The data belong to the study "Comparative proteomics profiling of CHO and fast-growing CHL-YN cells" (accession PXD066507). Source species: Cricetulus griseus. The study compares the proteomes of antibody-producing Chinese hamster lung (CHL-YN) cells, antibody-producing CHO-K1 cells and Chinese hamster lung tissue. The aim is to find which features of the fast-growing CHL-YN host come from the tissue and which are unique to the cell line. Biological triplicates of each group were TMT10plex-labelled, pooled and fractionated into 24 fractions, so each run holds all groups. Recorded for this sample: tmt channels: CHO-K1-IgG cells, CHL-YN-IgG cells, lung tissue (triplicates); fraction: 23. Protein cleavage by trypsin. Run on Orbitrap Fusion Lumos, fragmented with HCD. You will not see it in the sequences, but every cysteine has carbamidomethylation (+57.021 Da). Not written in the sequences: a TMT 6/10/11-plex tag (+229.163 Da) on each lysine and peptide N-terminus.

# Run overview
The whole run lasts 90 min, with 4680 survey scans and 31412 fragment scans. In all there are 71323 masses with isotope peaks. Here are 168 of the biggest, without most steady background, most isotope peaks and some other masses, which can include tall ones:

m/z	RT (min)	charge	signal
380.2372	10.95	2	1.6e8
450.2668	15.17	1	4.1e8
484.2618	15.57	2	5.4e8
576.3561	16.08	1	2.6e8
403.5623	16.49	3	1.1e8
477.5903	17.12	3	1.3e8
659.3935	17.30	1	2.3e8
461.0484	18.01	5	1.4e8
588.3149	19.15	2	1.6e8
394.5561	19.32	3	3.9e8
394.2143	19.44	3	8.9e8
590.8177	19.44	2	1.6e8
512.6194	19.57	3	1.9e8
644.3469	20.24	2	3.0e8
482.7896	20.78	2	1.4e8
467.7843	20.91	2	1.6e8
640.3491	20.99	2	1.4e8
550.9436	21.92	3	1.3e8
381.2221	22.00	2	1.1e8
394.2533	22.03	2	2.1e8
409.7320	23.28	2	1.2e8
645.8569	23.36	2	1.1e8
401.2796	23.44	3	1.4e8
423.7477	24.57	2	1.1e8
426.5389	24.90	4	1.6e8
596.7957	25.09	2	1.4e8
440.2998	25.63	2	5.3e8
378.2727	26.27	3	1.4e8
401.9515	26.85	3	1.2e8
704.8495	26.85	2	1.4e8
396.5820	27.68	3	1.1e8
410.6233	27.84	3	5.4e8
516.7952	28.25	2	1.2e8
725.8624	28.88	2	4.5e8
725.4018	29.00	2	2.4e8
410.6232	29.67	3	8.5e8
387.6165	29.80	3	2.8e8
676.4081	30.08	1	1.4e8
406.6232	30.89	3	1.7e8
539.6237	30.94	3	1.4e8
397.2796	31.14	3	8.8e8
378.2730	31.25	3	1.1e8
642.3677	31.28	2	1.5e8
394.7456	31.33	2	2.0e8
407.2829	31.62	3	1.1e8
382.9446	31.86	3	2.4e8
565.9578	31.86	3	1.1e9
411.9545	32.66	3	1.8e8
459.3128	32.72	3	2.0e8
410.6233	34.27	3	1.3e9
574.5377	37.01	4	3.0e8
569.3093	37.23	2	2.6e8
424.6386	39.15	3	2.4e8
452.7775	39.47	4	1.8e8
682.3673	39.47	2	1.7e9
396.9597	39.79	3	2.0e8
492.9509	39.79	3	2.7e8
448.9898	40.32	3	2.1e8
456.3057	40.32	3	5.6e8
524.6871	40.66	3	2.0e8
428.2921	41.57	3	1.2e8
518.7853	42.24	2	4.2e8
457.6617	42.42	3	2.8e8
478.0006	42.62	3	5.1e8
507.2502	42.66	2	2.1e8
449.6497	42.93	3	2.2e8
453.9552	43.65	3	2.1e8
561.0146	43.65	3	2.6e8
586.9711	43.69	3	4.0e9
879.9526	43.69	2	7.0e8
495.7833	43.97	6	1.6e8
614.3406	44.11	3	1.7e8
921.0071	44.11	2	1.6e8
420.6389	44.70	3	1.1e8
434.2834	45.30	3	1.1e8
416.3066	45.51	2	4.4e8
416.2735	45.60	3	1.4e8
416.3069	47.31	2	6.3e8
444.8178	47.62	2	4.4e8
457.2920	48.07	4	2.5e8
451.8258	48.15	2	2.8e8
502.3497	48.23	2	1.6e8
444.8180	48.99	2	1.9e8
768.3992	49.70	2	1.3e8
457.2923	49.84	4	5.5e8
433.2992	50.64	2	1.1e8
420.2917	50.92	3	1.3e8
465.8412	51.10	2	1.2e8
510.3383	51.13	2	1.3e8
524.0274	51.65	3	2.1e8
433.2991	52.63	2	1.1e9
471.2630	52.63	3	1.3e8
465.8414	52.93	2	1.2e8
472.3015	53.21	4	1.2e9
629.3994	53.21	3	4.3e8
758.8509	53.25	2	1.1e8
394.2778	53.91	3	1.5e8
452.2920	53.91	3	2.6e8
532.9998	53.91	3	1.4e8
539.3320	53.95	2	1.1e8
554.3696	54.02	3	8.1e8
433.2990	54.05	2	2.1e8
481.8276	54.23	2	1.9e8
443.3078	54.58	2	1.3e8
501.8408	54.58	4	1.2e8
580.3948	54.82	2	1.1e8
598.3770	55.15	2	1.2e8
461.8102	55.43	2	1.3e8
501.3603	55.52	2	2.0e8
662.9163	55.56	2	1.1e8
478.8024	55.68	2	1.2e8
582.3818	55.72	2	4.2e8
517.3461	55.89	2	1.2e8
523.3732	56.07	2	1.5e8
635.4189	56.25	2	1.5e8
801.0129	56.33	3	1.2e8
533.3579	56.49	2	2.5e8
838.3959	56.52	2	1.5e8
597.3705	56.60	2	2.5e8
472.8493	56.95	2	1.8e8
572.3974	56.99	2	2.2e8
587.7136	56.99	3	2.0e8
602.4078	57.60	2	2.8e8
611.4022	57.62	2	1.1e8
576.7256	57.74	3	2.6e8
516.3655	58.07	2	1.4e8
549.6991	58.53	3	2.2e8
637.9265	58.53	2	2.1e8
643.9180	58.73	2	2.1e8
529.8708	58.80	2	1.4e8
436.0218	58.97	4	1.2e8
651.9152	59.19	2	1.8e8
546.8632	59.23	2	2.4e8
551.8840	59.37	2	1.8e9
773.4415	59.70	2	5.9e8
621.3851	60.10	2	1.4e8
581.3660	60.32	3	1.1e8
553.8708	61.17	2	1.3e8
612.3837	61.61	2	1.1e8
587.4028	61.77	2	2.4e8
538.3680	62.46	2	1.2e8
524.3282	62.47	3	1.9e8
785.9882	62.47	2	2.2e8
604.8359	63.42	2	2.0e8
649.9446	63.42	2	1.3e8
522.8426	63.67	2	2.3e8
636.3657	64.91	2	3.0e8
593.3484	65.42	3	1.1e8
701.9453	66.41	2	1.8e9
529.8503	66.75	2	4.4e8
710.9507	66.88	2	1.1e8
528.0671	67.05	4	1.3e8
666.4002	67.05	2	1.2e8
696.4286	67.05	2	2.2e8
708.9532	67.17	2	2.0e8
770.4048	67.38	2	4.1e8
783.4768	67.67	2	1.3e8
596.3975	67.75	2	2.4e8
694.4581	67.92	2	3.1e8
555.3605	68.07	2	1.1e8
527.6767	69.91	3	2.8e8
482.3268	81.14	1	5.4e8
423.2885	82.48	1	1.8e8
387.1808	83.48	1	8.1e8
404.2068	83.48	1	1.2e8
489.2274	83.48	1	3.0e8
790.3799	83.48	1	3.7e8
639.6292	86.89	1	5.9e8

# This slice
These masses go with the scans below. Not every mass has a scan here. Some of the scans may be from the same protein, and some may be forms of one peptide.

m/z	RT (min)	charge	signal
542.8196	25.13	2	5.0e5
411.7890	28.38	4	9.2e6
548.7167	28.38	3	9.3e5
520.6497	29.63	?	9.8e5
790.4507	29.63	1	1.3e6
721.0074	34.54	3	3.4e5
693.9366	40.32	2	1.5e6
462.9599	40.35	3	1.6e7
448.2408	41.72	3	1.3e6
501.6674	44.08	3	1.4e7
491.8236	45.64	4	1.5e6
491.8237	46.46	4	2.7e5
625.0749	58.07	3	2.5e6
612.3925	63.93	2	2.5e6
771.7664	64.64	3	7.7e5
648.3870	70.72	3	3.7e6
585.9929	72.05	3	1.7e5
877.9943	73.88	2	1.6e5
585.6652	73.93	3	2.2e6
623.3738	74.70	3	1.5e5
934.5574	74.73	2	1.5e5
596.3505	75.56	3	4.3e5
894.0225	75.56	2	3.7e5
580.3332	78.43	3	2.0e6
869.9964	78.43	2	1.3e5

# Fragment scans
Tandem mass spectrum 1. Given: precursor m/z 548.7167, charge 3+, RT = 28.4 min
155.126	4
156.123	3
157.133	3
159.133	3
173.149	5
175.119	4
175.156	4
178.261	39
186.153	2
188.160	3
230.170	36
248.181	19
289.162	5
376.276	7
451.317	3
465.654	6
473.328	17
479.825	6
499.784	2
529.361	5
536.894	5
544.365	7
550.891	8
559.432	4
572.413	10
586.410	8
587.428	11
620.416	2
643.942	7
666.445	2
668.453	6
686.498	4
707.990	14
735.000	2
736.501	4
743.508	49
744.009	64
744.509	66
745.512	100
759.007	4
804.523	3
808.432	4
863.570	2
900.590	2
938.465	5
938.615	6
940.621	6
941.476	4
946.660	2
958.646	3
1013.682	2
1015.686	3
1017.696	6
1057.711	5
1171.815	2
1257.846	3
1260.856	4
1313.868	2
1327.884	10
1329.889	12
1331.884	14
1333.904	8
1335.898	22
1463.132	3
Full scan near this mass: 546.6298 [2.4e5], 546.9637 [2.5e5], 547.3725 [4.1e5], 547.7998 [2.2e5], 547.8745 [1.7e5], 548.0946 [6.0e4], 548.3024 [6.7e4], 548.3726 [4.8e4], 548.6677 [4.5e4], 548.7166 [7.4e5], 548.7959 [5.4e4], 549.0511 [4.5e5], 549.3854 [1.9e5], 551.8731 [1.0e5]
Interpreted peaks:
230.17 whole tag
473.33 y2
587.43 b1
550.89 b4^2
586.41 b5^2
376.28 y1
544.37 y3
479.83 y5^2
529.36 y6^2
1057.71 y6
686.50 b2
559.43 a1
958.65 y5
451.32 y4^2
1171.82 b5
Candidate peptides: {"KVGKAPK": "high"}

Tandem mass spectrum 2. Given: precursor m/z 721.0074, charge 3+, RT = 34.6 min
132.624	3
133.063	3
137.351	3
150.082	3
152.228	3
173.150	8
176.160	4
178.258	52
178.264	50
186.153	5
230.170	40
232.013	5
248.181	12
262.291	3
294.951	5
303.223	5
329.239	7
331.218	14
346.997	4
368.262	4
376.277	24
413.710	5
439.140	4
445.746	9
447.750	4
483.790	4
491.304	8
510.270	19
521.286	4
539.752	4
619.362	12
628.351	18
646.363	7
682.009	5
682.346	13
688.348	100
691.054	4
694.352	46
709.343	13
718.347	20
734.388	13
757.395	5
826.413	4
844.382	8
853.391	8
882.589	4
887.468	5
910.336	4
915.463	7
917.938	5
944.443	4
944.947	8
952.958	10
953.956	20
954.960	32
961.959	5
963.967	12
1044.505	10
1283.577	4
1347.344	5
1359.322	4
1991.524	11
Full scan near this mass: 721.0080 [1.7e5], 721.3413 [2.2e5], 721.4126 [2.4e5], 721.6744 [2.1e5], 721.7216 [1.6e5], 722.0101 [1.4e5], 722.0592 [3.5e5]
Interpreted peaks: nothing assigned
Candidate peptides: no reliable match

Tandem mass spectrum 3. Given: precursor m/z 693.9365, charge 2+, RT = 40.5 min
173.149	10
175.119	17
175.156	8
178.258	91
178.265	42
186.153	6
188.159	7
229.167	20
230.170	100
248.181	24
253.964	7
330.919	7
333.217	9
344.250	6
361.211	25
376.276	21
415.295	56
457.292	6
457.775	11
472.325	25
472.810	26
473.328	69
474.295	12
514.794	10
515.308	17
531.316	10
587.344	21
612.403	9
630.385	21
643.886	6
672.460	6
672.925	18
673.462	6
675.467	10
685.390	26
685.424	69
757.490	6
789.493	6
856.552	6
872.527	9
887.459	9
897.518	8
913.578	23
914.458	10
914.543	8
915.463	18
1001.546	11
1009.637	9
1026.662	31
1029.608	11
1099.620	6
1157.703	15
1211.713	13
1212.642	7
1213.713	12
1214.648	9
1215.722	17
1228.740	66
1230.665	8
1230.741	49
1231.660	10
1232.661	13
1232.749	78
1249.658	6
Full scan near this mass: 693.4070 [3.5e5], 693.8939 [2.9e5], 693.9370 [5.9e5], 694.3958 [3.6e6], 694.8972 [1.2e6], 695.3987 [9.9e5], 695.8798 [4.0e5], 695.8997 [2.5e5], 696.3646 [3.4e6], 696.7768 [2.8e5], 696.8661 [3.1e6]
Interpreted peaks:
230.17 whole tag
473.33 y2
685.42 precursor-NH3^2
1026.66 y7
361.21 b1
913.58 y6
630.39 b4
376.28 y1
474.30 b2
457.78 b6^2
531.32 b3
1009.64 y7-NH3
612.40 y3-NH3
333.22 a1
897.52 b6-NH3
914.54 b6
856.55 y5
457.29 y6^2
757.49 y4
Candidate peptides: {"MLGVQRPK": "high"}

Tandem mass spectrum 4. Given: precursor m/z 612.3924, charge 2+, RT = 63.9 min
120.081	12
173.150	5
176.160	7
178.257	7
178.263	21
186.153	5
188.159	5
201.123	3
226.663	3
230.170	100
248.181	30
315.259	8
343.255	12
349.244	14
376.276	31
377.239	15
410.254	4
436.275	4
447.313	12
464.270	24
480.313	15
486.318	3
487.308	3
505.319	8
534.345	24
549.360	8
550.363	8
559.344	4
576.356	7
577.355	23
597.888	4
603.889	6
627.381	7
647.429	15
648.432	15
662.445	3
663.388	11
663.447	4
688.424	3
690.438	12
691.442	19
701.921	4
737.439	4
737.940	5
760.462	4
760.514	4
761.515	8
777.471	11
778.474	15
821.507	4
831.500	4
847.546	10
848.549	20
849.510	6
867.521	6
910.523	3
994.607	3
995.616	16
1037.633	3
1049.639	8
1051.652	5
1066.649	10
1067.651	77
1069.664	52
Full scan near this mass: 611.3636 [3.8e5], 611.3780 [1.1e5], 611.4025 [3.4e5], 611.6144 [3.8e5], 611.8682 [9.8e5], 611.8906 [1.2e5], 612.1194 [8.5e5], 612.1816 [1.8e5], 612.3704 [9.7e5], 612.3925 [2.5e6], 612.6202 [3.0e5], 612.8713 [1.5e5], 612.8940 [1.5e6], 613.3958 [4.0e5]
Interpreted peaks:
230.17 whole tag
376.28 y1
534.35 y3
464.27 b2
577.36 b3
377.24 b1
647.43 y4
349.24 a1
120.08 F immonium
447.31 y2
690.44 b4
777.47 b5
847.55 y6
549.36 a3
760.51 y5
436.28 a2
559.34 b3-H2O
662.45 a4
Candidate peptides: {"FSLLSAK": "high"}

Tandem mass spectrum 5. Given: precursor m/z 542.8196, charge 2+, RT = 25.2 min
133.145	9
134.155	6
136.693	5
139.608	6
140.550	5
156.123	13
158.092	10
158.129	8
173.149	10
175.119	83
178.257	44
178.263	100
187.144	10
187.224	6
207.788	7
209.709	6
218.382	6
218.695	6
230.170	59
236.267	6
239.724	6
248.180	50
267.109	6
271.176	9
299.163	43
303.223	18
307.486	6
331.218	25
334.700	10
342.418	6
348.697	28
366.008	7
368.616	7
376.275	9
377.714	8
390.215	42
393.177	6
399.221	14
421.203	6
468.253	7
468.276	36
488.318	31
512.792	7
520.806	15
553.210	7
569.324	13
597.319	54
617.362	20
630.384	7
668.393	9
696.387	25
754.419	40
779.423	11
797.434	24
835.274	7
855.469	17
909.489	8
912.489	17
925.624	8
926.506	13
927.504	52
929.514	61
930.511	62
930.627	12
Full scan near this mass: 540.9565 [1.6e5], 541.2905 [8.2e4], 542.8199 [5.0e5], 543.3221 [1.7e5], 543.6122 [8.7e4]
Interpreted peaks:
175.12 y1
230.17 whole tag
597.32 b3
390.22 b5-H2O^2
754.42 y6
468.28 b2
488.32 y4
348.70 b4^2
696.39 b4
331.22 b1
797.43 b5
617.36 y5
303.22 a1
399.22 b5^2
569.32 a3
779.42 b5-H2O
158.09 y1-NH3
668.39 a4
271.18 y2-NH3
377.71 y6^2
Candidate peptides: {"THEVTLR": "high"}

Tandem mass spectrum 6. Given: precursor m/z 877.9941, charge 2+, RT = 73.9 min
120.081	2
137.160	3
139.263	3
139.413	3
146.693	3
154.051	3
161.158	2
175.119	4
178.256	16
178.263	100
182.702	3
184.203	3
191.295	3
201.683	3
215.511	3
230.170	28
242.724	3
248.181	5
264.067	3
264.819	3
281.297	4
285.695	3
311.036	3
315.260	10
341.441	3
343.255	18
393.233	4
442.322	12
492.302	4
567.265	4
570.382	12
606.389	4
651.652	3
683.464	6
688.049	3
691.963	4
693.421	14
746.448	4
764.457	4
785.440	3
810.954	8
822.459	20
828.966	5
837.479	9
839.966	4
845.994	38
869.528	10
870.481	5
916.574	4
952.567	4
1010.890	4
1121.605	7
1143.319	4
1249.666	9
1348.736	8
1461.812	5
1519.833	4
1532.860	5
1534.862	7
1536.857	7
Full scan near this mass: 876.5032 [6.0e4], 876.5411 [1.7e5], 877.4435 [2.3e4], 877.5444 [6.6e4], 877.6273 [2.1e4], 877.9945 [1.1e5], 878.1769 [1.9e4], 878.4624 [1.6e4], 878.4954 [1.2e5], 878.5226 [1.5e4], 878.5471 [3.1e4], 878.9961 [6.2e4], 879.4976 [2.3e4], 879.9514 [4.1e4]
Interpreted peaks:
845.99 precursor-CH4SO^2
230.17 whole tag
822.46 y7-CH4SO
343.26 b1
442.32 b2
570.38 b3
869.53 b6
315.26 a1
1249.67 y11-CH4SO
1348.74 y12-CH4SO
1121.61 y10-CH4SO
683.46 b4
952.57 b7-CH4SO
175.12 y1
Candidate peptides: {"LVQLADM(ox)LLNHSR": "fairly high"}

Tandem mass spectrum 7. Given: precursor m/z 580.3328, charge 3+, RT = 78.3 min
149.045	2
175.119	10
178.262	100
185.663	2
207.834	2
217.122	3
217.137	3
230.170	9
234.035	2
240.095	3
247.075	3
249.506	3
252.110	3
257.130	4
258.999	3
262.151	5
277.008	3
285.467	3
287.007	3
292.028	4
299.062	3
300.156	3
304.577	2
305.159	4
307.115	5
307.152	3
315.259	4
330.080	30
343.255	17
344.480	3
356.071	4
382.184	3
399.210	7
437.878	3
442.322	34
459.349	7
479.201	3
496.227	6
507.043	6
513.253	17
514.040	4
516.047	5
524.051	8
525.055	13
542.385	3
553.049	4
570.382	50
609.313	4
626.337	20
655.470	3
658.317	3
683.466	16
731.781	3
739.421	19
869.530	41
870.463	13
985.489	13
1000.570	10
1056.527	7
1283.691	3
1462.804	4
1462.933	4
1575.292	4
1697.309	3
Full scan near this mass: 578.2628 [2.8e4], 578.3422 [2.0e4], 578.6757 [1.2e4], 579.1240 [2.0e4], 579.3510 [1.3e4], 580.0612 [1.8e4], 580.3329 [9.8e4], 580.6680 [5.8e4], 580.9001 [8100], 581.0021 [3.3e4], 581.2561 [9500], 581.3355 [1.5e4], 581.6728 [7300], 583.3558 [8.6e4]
Against scan 6, the neutral mass is about 16.00 Da lighter. The peaks in common include scan 6's b1, b2, b3, b4, b6 and y1.
Interpreted peaks:
570.38 b3
869.53 b6
442.32 b2
626.34 y5
739.42 y6
343.26 b1
513.25 y4
683.47 b4
985.49 y8
870.46 y7
1000.57 b7
175.12 y1
230.17 whole tag
399.21 y3
1056.53 y9
496.23 y4-NH3
262.15 y2
315.26 a1
609.31 y5-NH3
305.16 y5-NH3^2
257.13 y4^2
542.39 a3
247.08 internal DM
382.18 y3-NH3
655.47 a4
252.11 internal NH
300.16 internal LAD
Candidate peptides: {"LVQLADMLLNHSR": "high"}

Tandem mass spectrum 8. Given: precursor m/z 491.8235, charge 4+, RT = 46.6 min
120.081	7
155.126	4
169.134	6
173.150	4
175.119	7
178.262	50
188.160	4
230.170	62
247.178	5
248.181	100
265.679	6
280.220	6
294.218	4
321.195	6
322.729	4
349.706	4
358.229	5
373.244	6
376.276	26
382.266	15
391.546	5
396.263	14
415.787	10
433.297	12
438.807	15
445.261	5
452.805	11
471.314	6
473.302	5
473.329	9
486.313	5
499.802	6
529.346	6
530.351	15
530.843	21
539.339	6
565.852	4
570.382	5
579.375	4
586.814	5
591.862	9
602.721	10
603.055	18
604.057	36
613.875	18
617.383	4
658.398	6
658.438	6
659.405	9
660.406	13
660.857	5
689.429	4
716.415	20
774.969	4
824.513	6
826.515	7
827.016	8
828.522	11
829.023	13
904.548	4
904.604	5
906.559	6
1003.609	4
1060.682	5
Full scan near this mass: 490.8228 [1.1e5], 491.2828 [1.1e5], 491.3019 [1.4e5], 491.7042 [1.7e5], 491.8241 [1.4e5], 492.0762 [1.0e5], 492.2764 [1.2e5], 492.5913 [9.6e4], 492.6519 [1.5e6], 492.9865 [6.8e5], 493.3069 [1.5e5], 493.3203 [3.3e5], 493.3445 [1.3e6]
Interpreted peaks:
230.17 whole tag
376.28 y1
530.84 y5^2
396.26 b3^2
452.81 b4^2
120.08 F immonium
904.60 b4
1060.68 y5
689.43 y8^2
565.85 b6^2
322.73 b2^2
294.22 b1^2
Candidate peptides: {"KGFLPETKK": "high"}

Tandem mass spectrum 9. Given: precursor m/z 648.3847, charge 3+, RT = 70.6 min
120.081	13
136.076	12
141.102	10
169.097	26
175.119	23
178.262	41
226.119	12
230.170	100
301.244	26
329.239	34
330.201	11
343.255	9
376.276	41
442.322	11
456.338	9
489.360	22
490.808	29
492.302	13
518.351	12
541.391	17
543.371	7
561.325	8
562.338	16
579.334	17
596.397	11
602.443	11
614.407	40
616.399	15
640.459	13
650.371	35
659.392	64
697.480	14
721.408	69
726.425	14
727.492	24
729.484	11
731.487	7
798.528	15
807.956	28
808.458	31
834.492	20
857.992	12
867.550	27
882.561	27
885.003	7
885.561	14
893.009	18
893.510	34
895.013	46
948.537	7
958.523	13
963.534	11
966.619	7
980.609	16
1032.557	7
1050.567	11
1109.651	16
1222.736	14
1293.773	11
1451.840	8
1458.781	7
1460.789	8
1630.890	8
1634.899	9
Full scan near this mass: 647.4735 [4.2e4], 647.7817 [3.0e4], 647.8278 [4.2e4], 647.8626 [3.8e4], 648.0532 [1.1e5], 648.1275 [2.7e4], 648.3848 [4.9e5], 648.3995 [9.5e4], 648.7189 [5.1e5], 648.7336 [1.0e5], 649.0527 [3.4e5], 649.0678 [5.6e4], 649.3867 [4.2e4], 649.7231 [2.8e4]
Interpreted peaks:
230.17 whole tag
721.41 b5
650.37 b4
329.24 b1
808.46 y12^2 isotope
490.81 y6^2
807.96 y12^2
301.24 a1
175.12 y1
834.49 b6
579.33 b3
980.61 y6
1109.65 y7
616.40 y3-NH3
1222.74 y8
726.43 y11^2
492.30 b2
120.08 F immonium
136.08 Y immonium
963.53 b7
729.48 y4-NH3
1050.57 b8
1293.77 y9
561.33 b3-H2O
1451.84 y11
1032.56 b8-H2O
Candidate peptides: {"VYSAALESFLTKR": "high"}
Probably co-isolated: LISALASVPAMPGEK (3+, m/z 648.05): y1 376.28, b2 456.34, b3 543.37, y3 562.34, b4 614.41, y4 659.39, b5 727.49, b6 798.53, b7 885.56, y7 958.52

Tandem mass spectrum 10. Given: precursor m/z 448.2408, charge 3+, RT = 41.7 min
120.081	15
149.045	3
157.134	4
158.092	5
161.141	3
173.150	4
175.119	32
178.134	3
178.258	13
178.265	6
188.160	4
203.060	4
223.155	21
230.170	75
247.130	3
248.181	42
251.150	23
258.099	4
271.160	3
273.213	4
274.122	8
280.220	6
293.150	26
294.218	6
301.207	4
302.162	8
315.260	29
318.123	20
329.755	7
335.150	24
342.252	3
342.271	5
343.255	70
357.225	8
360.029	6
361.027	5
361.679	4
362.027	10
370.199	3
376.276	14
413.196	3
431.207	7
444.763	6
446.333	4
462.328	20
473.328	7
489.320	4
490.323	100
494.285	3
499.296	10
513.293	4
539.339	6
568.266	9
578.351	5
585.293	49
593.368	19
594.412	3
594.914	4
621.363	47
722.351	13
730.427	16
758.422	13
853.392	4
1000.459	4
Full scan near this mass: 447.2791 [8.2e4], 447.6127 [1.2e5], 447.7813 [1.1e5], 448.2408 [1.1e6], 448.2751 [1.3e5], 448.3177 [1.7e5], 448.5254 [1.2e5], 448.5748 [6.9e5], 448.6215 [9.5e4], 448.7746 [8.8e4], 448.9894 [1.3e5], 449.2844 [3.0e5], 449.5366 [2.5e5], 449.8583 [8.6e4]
Interpreted peaks:
490.32 b2
230.17 whole tag
343.26 b1
585.29 y4
621.36 b3
175.12 y1
315.26 a1
293.15 y4^2
335.15 y2
251.15 internal HL
223.16 internal HL-CO
318.12 y2-NH3
462.33 a2
593.37 a3
730.43 a4
120.08 F immonium
758.42 b4
722.35 y5
568.27 y4-NH3
274.12 internal LC
431.21 y3-NH3
158.09 y1-NH3
853.39 y6
361.68 y5^2
1000.46 y7
Candidate peptides: {"IFMHHLCR": "high"}

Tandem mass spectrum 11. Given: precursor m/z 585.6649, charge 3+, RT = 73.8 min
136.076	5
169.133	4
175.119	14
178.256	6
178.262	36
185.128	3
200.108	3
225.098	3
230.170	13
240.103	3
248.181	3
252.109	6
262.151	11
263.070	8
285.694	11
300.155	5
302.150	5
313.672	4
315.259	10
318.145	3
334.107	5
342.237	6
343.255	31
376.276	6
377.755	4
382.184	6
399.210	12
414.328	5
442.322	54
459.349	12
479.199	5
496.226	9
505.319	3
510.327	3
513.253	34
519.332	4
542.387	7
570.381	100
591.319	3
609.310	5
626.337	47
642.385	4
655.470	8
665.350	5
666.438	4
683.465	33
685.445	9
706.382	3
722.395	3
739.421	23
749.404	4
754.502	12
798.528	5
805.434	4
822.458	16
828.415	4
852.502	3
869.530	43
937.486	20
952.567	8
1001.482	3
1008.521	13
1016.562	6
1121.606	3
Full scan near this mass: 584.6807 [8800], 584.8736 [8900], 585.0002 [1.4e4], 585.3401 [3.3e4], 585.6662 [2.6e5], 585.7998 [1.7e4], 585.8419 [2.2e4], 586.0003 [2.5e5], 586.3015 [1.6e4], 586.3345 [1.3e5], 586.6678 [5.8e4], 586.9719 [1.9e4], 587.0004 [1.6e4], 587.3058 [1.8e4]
The same neutral mass as scan 6, in a different charge state and at about the same time. The peaks in common include that scan's b1, b2, b3, b4, b6 and y1.
Interpreted peaks:
570.38 b3
442.32 b2
626.34 y5
869.53 b6
513.25 y4
683.47 b4
343.26 b1
739.42 y6
937.49 y8-CH4SO
822.46 y7-CH4SO
175.12 y1
230.17 whole tag
1008.52 y9-CH4SO
399.21 y3
754.50 b5
262.15 y2
315.26 a1
496.23 y4-NH3
655.47 a4
952.57 b7-CH4SO
263.07 internal DM(ox)
542.39 a3
1016.56 b7
252.11 internal NH
382.18 y3-NH3
414.33 a2
609.31 y5-NH3
300.16 internal LAD
334.11 internal ADM(ox)
313.67 y5^2
666.44 b4-NH3
1001.48 y8
722.40 y6-NH3
200.11 y3^2
185.13 internal LA
852.50 b6-NH3
1121.61 y10-CH4SO
225.10 internal HS
Candidate peptides: {"LVQLADM(ox)LLNHSR": "high"}

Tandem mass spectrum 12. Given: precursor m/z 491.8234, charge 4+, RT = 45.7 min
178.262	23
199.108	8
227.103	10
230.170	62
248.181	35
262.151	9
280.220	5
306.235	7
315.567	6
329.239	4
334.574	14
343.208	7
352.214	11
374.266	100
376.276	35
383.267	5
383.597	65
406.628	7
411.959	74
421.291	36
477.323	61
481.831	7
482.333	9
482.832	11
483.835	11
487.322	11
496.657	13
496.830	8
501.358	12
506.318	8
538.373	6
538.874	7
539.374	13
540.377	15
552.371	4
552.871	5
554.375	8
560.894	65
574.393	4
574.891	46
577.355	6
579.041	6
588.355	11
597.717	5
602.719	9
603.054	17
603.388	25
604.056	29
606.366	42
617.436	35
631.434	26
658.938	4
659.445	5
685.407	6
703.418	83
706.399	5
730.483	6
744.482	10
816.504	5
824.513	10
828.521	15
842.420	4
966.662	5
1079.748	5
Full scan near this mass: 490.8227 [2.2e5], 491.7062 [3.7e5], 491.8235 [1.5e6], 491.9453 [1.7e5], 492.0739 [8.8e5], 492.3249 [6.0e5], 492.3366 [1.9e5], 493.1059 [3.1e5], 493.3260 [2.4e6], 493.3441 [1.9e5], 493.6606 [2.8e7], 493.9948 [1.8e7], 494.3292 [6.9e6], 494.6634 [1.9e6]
Interpreted peaks:
703.42 y4
383.60 b4^3
230.17 whole tag
477.32 y2
574.89 b4^2
606.37 y3
421.29 b5^3
376.28 y1
631.43 b5^2
334.57 b3^3
496.66 b7^3
501.36 b3^2
487.32 precursor-H2O^4
588.36 y3-H2O
352.21 y4^2
744.48 b7^2
227.10 internal PE
199.11 internal PE-CO
343.21 y4-H2O^2
685.41 y4-H2O
315.57 b2^3
816.50 y5
Candidate peptides: {"KKGFLPETK": "high"}

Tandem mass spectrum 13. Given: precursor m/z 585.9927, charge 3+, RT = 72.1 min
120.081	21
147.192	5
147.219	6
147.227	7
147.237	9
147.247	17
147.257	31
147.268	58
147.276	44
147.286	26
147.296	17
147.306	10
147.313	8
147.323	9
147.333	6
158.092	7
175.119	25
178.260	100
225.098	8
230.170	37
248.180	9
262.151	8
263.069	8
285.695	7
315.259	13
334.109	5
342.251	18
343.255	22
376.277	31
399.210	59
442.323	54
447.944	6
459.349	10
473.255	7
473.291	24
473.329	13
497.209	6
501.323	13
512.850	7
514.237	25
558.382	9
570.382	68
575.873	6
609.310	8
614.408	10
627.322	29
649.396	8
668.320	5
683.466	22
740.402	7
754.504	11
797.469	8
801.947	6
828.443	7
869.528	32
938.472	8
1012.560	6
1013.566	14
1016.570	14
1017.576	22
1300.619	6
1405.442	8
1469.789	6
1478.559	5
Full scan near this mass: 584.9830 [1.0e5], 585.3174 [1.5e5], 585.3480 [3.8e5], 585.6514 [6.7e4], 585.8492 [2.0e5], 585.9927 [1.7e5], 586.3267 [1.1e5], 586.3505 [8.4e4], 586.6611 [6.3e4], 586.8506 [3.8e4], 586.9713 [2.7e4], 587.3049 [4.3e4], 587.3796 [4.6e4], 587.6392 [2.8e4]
Compared with scan 6, this peptide measures about 0.98 Da heavier. Recurring here: that scan's b1, b2, b3, b4, b6 and y1.
Interpreted peaks:
570.38 b3
399.21 y3
442.32 b2
230.17 whole tag
869.53 b6
627.32 y5
175.12 y1
514.24 y4
683.47 b4
343.26 b1
1016.57 b7
315.26 a1
754.50 b5
609.31 y5-H2O
262.15 y2
938.47 y8-CH4SO
740.40 y6
158.09 y1-NH3
497.21 y4-NH3
334.11 internal ADM(ox)
Candidate peptides: {"LVQLADM(ox)LLN(deam)HSR": "high"}

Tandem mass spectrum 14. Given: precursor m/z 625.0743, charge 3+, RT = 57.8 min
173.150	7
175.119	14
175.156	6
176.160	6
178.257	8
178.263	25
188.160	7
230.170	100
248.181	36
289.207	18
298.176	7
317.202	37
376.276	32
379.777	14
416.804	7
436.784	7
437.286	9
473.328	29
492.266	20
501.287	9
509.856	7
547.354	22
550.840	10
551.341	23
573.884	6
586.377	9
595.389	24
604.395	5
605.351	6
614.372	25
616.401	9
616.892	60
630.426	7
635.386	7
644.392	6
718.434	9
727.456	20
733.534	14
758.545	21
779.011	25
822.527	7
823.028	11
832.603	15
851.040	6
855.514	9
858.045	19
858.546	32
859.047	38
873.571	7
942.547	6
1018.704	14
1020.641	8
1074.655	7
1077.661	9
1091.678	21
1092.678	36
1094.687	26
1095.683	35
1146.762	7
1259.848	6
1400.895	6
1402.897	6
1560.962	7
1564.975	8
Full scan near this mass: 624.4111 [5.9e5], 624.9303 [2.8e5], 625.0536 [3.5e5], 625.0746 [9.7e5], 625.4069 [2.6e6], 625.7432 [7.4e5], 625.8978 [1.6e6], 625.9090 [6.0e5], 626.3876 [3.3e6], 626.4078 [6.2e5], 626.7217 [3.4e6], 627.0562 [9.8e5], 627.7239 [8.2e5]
Interpreted peaks:
230.17 whole tag
317.20 b1
376.28 y1
614.37 b4
779.01 y10^2
727.46 b5
289.21 a1
832.60 y3
733.53 y2
1018.70 y5
855.51 b6
586.38 a4
501.29 b3
630.43 y7^2
1146.76 y6
509.86 y5^2
298.18 internal PSL
416.80 y3^2
942.55 b7
573.88 y6^2
1259.85 y7
Candidate peptides: {"SPSLLQSVVKK": "high"}

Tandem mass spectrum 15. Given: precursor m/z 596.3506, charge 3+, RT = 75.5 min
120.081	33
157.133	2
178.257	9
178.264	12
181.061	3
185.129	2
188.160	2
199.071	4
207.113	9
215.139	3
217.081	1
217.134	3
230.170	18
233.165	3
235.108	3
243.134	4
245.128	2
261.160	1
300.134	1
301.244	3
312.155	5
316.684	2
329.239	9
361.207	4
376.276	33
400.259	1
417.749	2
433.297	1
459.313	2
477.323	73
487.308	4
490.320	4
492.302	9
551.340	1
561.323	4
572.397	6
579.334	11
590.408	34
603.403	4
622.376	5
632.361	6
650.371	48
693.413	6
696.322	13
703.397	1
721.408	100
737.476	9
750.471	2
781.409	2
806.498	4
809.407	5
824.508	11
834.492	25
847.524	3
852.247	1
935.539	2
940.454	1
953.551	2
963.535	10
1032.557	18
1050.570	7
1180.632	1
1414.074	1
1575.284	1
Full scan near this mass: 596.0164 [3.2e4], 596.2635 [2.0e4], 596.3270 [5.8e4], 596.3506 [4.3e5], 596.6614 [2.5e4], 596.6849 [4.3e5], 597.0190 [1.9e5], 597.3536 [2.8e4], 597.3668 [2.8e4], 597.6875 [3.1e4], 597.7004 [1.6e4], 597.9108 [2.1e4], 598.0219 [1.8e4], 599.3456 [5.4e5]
Compared with scan 9, the neutral mass is about 156.10 Da lighter. Recurring here: scan 9's b1, b2, b3, b4, b5, b6, b7 and b8. Shifted by that mass: that scan's y6 to 824.51 (y5 here), y7 to 953.55 (y6 here).
Interpreted peaks:
721.41 b5
477.32 y2
650.37 b4
590.41 y3
120.08 F immonium
376.28 y1
834.49 b6
230.17 whole tag
1032.56 b8-H2O
579.33 b3
824.51 y5
963.54 b7
207.11 internal SF-CO
492.30 b2
737.48 y4
329.24 b1
1050.57 b8
693.41 a5
632.36 b4-H2O
572.40 y3-H2O
622.38 a4
561.32 b3-H2O
243.13 internal LE
806.50 y5-H2O
199.07 internal ES-H2O
233.17 internal FL-CO
215.14 internal LT
235.11 internal SF
301.24 a1
953.55 y6
935.54 y6-H2O
157.13 internal AL-CO
185.13 internal AL
459.31 y2-H2O
551.34 a3
261.16 internal FL
217.08 internal ES
703.40 b5-H2O
Candidate peptides: {"VYSAALESFLTK": "high"}

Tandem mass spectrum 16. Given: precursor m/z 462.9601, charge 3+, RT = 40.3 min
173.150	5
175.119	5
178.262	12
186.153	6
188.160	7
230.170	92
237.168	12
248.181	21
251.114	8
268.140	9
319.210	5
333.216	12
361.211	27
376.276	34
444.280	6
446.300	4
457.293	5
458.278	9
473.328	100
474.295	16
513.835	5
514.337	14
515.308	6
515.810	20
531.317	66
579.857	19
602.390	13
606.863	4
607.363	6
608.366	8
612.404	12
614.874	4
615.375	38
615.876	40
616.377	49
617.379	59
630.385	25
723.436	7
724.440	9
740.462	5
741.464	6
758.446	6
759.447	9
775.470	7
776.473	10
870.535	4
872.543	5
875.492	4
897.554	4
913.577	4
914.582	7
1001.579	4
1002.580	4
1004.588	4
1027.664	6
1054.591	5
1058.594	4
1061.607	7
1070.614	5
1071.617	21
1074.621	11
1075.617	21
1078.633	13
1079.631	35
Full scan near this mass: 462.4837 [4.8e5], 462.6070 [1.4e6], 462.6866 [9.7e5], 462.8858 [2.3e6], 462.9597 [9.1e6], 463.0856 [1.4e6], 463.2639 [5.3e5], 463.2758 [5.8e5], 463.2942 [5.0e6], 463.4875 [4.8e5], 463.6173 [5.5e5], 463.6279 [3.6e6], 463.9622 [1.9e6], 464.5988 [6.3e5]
Same neutral mass as scan 3, at another charge and at about the same time. The peaks in common include scan 3's b1, b2, b3, b4, y1, y2, y6 and y6^2.
Interpreted peaks:
473.33 y2
230.17 whole tag
531.32 b3
376.28 y1
361.21 b1
630.39 b4
474.30 b2
602.39 a4
237.17 y2^2
333.22 a1
612.40 y3-NH3
758.45 b5
513.84 y7^2
457.29 y6^2
740.46 y4-NH3
913.58 y6
446.30 a2
Candidate peptides: {"MLGVQRPK": "high"}

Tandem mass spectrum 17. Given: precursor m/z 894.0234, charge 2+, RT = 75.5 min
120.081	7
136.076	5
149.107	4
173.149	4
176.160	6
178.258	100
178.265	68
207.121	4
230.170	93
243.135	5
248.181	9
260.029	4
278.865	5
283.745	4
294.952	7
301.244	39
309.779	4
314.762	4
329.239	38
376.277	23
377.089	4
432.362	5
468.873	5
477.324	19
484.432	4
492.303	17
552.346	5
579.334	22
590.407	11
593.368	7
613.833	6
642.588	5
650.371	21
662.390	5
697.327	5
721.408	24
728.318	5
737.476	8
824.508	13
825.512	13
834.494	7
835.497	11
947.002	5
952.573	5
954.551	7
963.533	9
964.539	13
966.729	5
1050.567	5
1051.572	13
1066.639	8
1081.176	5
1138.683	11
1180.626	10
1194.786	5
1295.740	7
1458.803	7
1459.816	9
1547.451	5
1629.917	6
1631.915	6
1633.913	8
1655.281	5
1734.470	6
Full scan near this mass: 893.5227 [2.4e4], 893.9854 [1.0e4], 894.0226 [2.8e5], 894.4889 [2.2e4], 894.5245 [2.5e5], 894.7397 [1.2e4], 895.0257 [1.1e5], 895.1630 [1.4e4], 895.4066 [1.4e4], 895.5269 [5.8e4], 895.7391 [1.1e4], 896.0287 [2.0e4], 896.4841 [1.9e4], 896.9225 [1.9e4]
The same neutral mass as scan 15, in a different charge state and at about the same time. Recurring here: that scan's b6, b7, b8, y1, y2, y3, y4 and y5.
Interpreted peaks:
230.17 whole tag
301.24 a1
329.24 b1
721.41 b5
376.28 y1
579.33 b3
650.37 b4
477.32 y2
492.30 b2
825.51 y5 isotope
824.51 y5
590.41 y3
1459.82 y11 isotope
963.53 b7
1066.64 y7
737.48 y4
120.08 F immonium
834.49 b6
1295.74 y10
1458.80 y11
136.08 Y immonium
1050.57 b8
Candidate peptides: {"VYSAALESFLTK": "high"}

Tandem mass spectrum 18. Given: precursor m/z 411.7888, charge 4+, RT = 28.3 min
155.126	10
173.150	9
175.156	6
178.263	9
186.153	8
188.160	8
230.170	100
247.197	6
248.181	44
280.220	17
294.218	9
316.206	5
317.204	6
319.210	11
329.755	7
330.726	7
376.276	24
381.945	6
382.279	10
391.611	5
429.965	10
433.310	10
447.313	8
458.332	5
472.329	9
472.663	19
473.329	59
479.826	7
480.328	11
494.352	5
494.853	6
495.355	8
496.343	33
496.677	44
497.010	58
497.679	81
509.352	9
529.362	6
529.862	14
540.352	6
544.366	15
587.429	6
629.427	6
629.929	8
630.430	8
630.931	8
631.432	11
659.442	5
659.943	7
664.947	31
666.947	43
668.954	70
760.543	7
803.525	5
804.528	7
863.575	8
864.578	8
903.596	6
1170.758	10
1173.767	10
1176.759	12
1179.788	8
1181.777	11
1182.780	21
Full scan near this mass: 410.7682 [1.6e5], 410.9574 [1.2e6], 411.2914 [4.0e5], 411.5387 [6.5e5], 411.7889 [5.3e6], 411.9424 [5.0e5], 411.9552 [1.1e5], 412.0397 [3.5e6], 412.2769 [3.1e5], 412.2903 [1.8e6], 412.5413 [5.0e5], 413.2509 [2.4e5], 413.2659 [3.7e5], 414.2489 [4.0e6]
Same neutral mass as scan 1, in a different charge state and at about the same time. The peaks in common include that scan's b1, y1, y2, y3, y5^2 and y6^2.
Interpreted peaks:
230.17 whole tag
473.33 y2
376.28 y1
544.37 y3
294.22 b1^2
479.83 y5^2
529.36 y6^2
587.43 b1
Candidate peptides: {"KVGKAPK": "fairly high"}

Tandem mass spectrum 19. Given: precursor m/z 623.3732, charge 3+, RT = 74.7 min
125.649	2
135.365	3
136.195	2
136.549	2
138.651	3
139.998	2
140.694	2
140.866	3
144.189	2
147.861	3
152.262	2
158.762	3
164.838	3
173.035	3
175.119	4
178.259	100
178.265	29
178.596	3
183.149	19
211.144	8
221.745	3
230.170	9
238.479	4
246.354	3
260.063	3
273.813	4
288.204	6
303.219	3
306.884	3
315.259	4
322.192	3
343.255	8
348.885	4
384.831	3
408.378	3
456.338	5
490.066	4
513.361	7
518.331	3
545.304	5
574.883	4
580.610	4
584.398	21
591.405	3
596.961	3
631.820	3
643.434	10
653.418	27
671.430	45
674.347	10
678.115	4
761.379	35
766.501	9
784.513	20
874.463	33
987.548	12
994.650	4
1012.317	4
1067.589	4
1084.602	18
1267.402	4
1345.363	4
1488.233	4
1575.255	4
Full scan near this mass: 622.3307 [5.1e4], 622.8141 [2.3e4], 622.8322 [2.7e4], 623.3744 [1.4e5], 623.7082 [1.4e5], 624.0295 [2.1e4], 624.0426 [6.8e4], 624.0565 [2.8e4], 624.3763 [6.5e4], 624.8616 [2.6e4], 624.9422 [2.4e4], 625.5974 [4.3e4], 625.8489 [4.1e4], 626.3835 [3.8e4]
Interpreted peaks:
671.43 b5
761.38 y6
874.46 y7
653.42 b5-H2O
584.40 b4
784.51 b6
183.15 internal LP-CO
1084.60 y9
987.55 y8
674.35 y5
643.43 a5
766.50 b6-H2O
230.17 whole tag
211.14 internal LP
343.26 b1
513.36 b3
288.20 y2
456.34 b2
545.30 y4
994.65 b8
315.26 a1
175.12 y1
Candidate peptides: {"LLGASLPLLSEEQLR": "high"}

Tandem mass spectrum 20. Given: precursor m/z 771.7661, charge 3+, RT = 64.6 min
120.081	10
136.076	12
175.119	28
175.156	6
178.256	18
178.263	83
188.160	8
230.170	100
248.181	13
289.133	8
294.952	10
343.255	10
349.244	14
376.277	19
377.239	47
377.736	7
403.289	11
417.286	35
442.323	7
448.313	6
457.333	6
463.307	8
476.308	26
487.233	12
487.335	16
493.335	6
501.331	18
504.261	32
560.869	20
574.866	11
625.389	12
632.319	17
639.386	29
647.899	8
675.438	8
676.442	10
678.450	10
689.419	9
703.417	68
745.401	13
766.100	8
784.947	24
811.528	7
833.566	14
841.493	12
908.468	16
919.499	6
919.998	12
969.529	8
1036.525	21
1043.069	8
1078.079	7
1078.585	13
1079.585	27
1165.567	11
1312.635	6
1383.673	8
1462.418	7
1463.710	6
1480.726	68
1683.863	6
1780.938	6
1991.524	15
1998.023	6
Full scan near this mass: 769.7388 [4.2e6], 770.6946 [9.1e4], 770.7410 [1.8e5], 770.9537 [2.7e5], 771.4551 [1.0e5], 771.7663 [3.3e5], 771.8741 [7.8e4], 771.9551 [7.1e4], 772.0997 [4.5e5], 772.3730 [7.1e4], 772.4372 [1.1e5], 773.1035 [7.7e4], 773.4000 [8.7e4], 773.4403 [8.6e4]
Interpreted peaks:
230.17 whole tag
1480.73 y12
703.42 b8^2
377.24 b1
417.29 b3^2
504.26 y4
639.39 b7^2
175.12 y1
476.31 b2
784.95 b9^2
1036.53 y8
501.33 b5^2
632.32 y5
908.47 y7
833.57 b3
349.24 a1
745.40 y6
136.08 Y immonium
841.49 b10^2
487.23 y4-NH3
920.00 y13^2 isotope
1165.57 y9
574.87 b6^2
120.08 F immonium
1383.67 y11
289.13 y2-NH3
457.33 internal VK
1463.71 y12-NH3
448.31 a2
919.50 y13^2
1312.64 y10
Candidate peptides: {"FVKPAFEQYIQPTMR": "high"}

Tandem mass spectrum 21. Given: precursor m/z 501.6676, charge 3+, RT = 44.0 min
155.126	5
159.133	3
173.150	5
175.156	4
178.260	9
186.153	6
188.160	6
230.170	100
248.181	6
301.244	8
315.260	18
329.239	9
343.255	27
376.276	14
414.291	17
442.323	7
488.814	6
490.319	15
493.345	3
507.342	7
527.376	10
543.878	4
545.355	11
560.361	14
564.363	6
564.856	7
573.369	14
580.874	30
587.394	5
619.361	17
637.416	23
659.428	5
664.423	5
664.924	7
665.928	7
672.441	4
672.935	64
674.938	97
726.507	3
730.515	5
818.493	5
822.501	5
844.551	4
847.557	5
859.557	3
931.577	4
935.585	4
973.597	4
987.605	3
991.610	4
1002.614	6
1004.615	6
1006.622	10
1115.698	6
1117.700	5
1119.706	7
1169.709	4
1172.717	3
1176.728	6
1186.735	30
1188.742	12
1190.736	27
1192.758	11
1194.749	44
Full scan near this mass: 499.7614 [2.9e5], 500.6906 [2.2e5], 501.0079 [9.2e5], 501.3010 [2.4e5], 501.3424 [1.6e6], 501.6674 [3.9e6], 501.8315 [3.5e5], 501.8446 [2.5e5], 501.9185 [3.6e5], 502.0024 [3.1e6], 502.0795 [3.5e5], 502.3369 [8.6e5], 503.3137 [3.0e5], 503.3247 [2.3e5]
Interpreted peaks:
230.17 whole tag
580.87 y6^2
343.26 b1
315.26 a1
414.29 b2
619.36 y3
490.32 y2
376.28 y1
545.36 y5^2
527.38 b3
507.34 b5^2
488.81 y4^2
564.36 b6^2
Candidate peptides: {"LALKENK": "high"}

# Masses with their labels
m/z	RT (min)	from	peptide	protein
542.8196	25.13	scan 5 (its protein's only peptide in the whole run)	THEVTLR	Pxdn (rests on one peptide)
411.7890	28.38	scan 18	KVGKAPK	Rpl34
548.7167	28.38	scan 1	KVGKAPK	Rpl34
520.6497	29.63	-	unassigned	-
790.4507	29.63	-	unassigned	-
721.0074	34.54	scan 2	unassigned	-
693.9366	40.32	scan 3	MLGVQRPK	Mybbp1a
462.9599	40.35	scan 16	MLGVQRPK	Mybbp1a
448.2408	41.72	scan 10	IFMHHLCR	Mybbp1a
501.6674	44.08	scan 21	LALKENK	Mybbp1a
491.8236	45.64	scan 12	KKGFLPETK	Mybbp1a
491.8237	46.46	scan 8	KGFLPETKK	Mybbp1a
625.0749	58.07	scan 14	SPSLLQSVVKK	Mybbp1a
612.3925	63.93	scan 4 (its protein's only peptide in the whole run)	FSLLSAK	Serine protease inhibitor A3N (A0A3L7HLE9) (rests on one peptide)
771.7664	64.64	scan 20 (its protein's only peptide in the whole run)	FVKPAFEQYIQPTMR	Uckl1 (rests on one peptide)
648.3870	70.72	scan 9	VYSAALESFLTKR	Mybbp1a
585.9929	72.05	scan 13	LVQLADM(ox)LLN(deam)HSR	Mybbp1a
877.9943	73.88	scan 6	LVQLADM(ox)LLNHSR	Mybbp1a
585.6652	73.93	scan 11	LVQLADM(ox)LLNHSR	Mybbp1a
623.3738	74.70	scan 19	LLGASLPLLSEEQLR	Mybbp1a
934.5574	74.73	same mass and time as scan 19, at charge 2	LLGASLPLLSEEQLR	Mybbp1a
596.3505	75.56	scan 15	VYSAALESFLTK	Mybbp1a
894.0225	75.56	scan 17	VYSAALESFLTK	Mybbp1a
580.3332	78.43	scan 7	LVQLADMLLNHSR	Mybbp1a
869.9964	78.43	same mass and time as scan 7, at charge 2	LVQLADMLLNHSR	Mybbp1a

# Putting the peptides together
- Scans 3, 6, 7, 8, 9, 10, 11, 12, 13, 14, 15, 16, 17, 19 and 21: 10 peptides of Myb-binding protein 1A isoform X3 (Mybbp1a, A0A9J7GDD4). These scans cover residues 273-279, 307-321, 544-556, 879-886, 977-989, 1147-1154, 1177-1186 and 1326-1336 of its 1347 residues.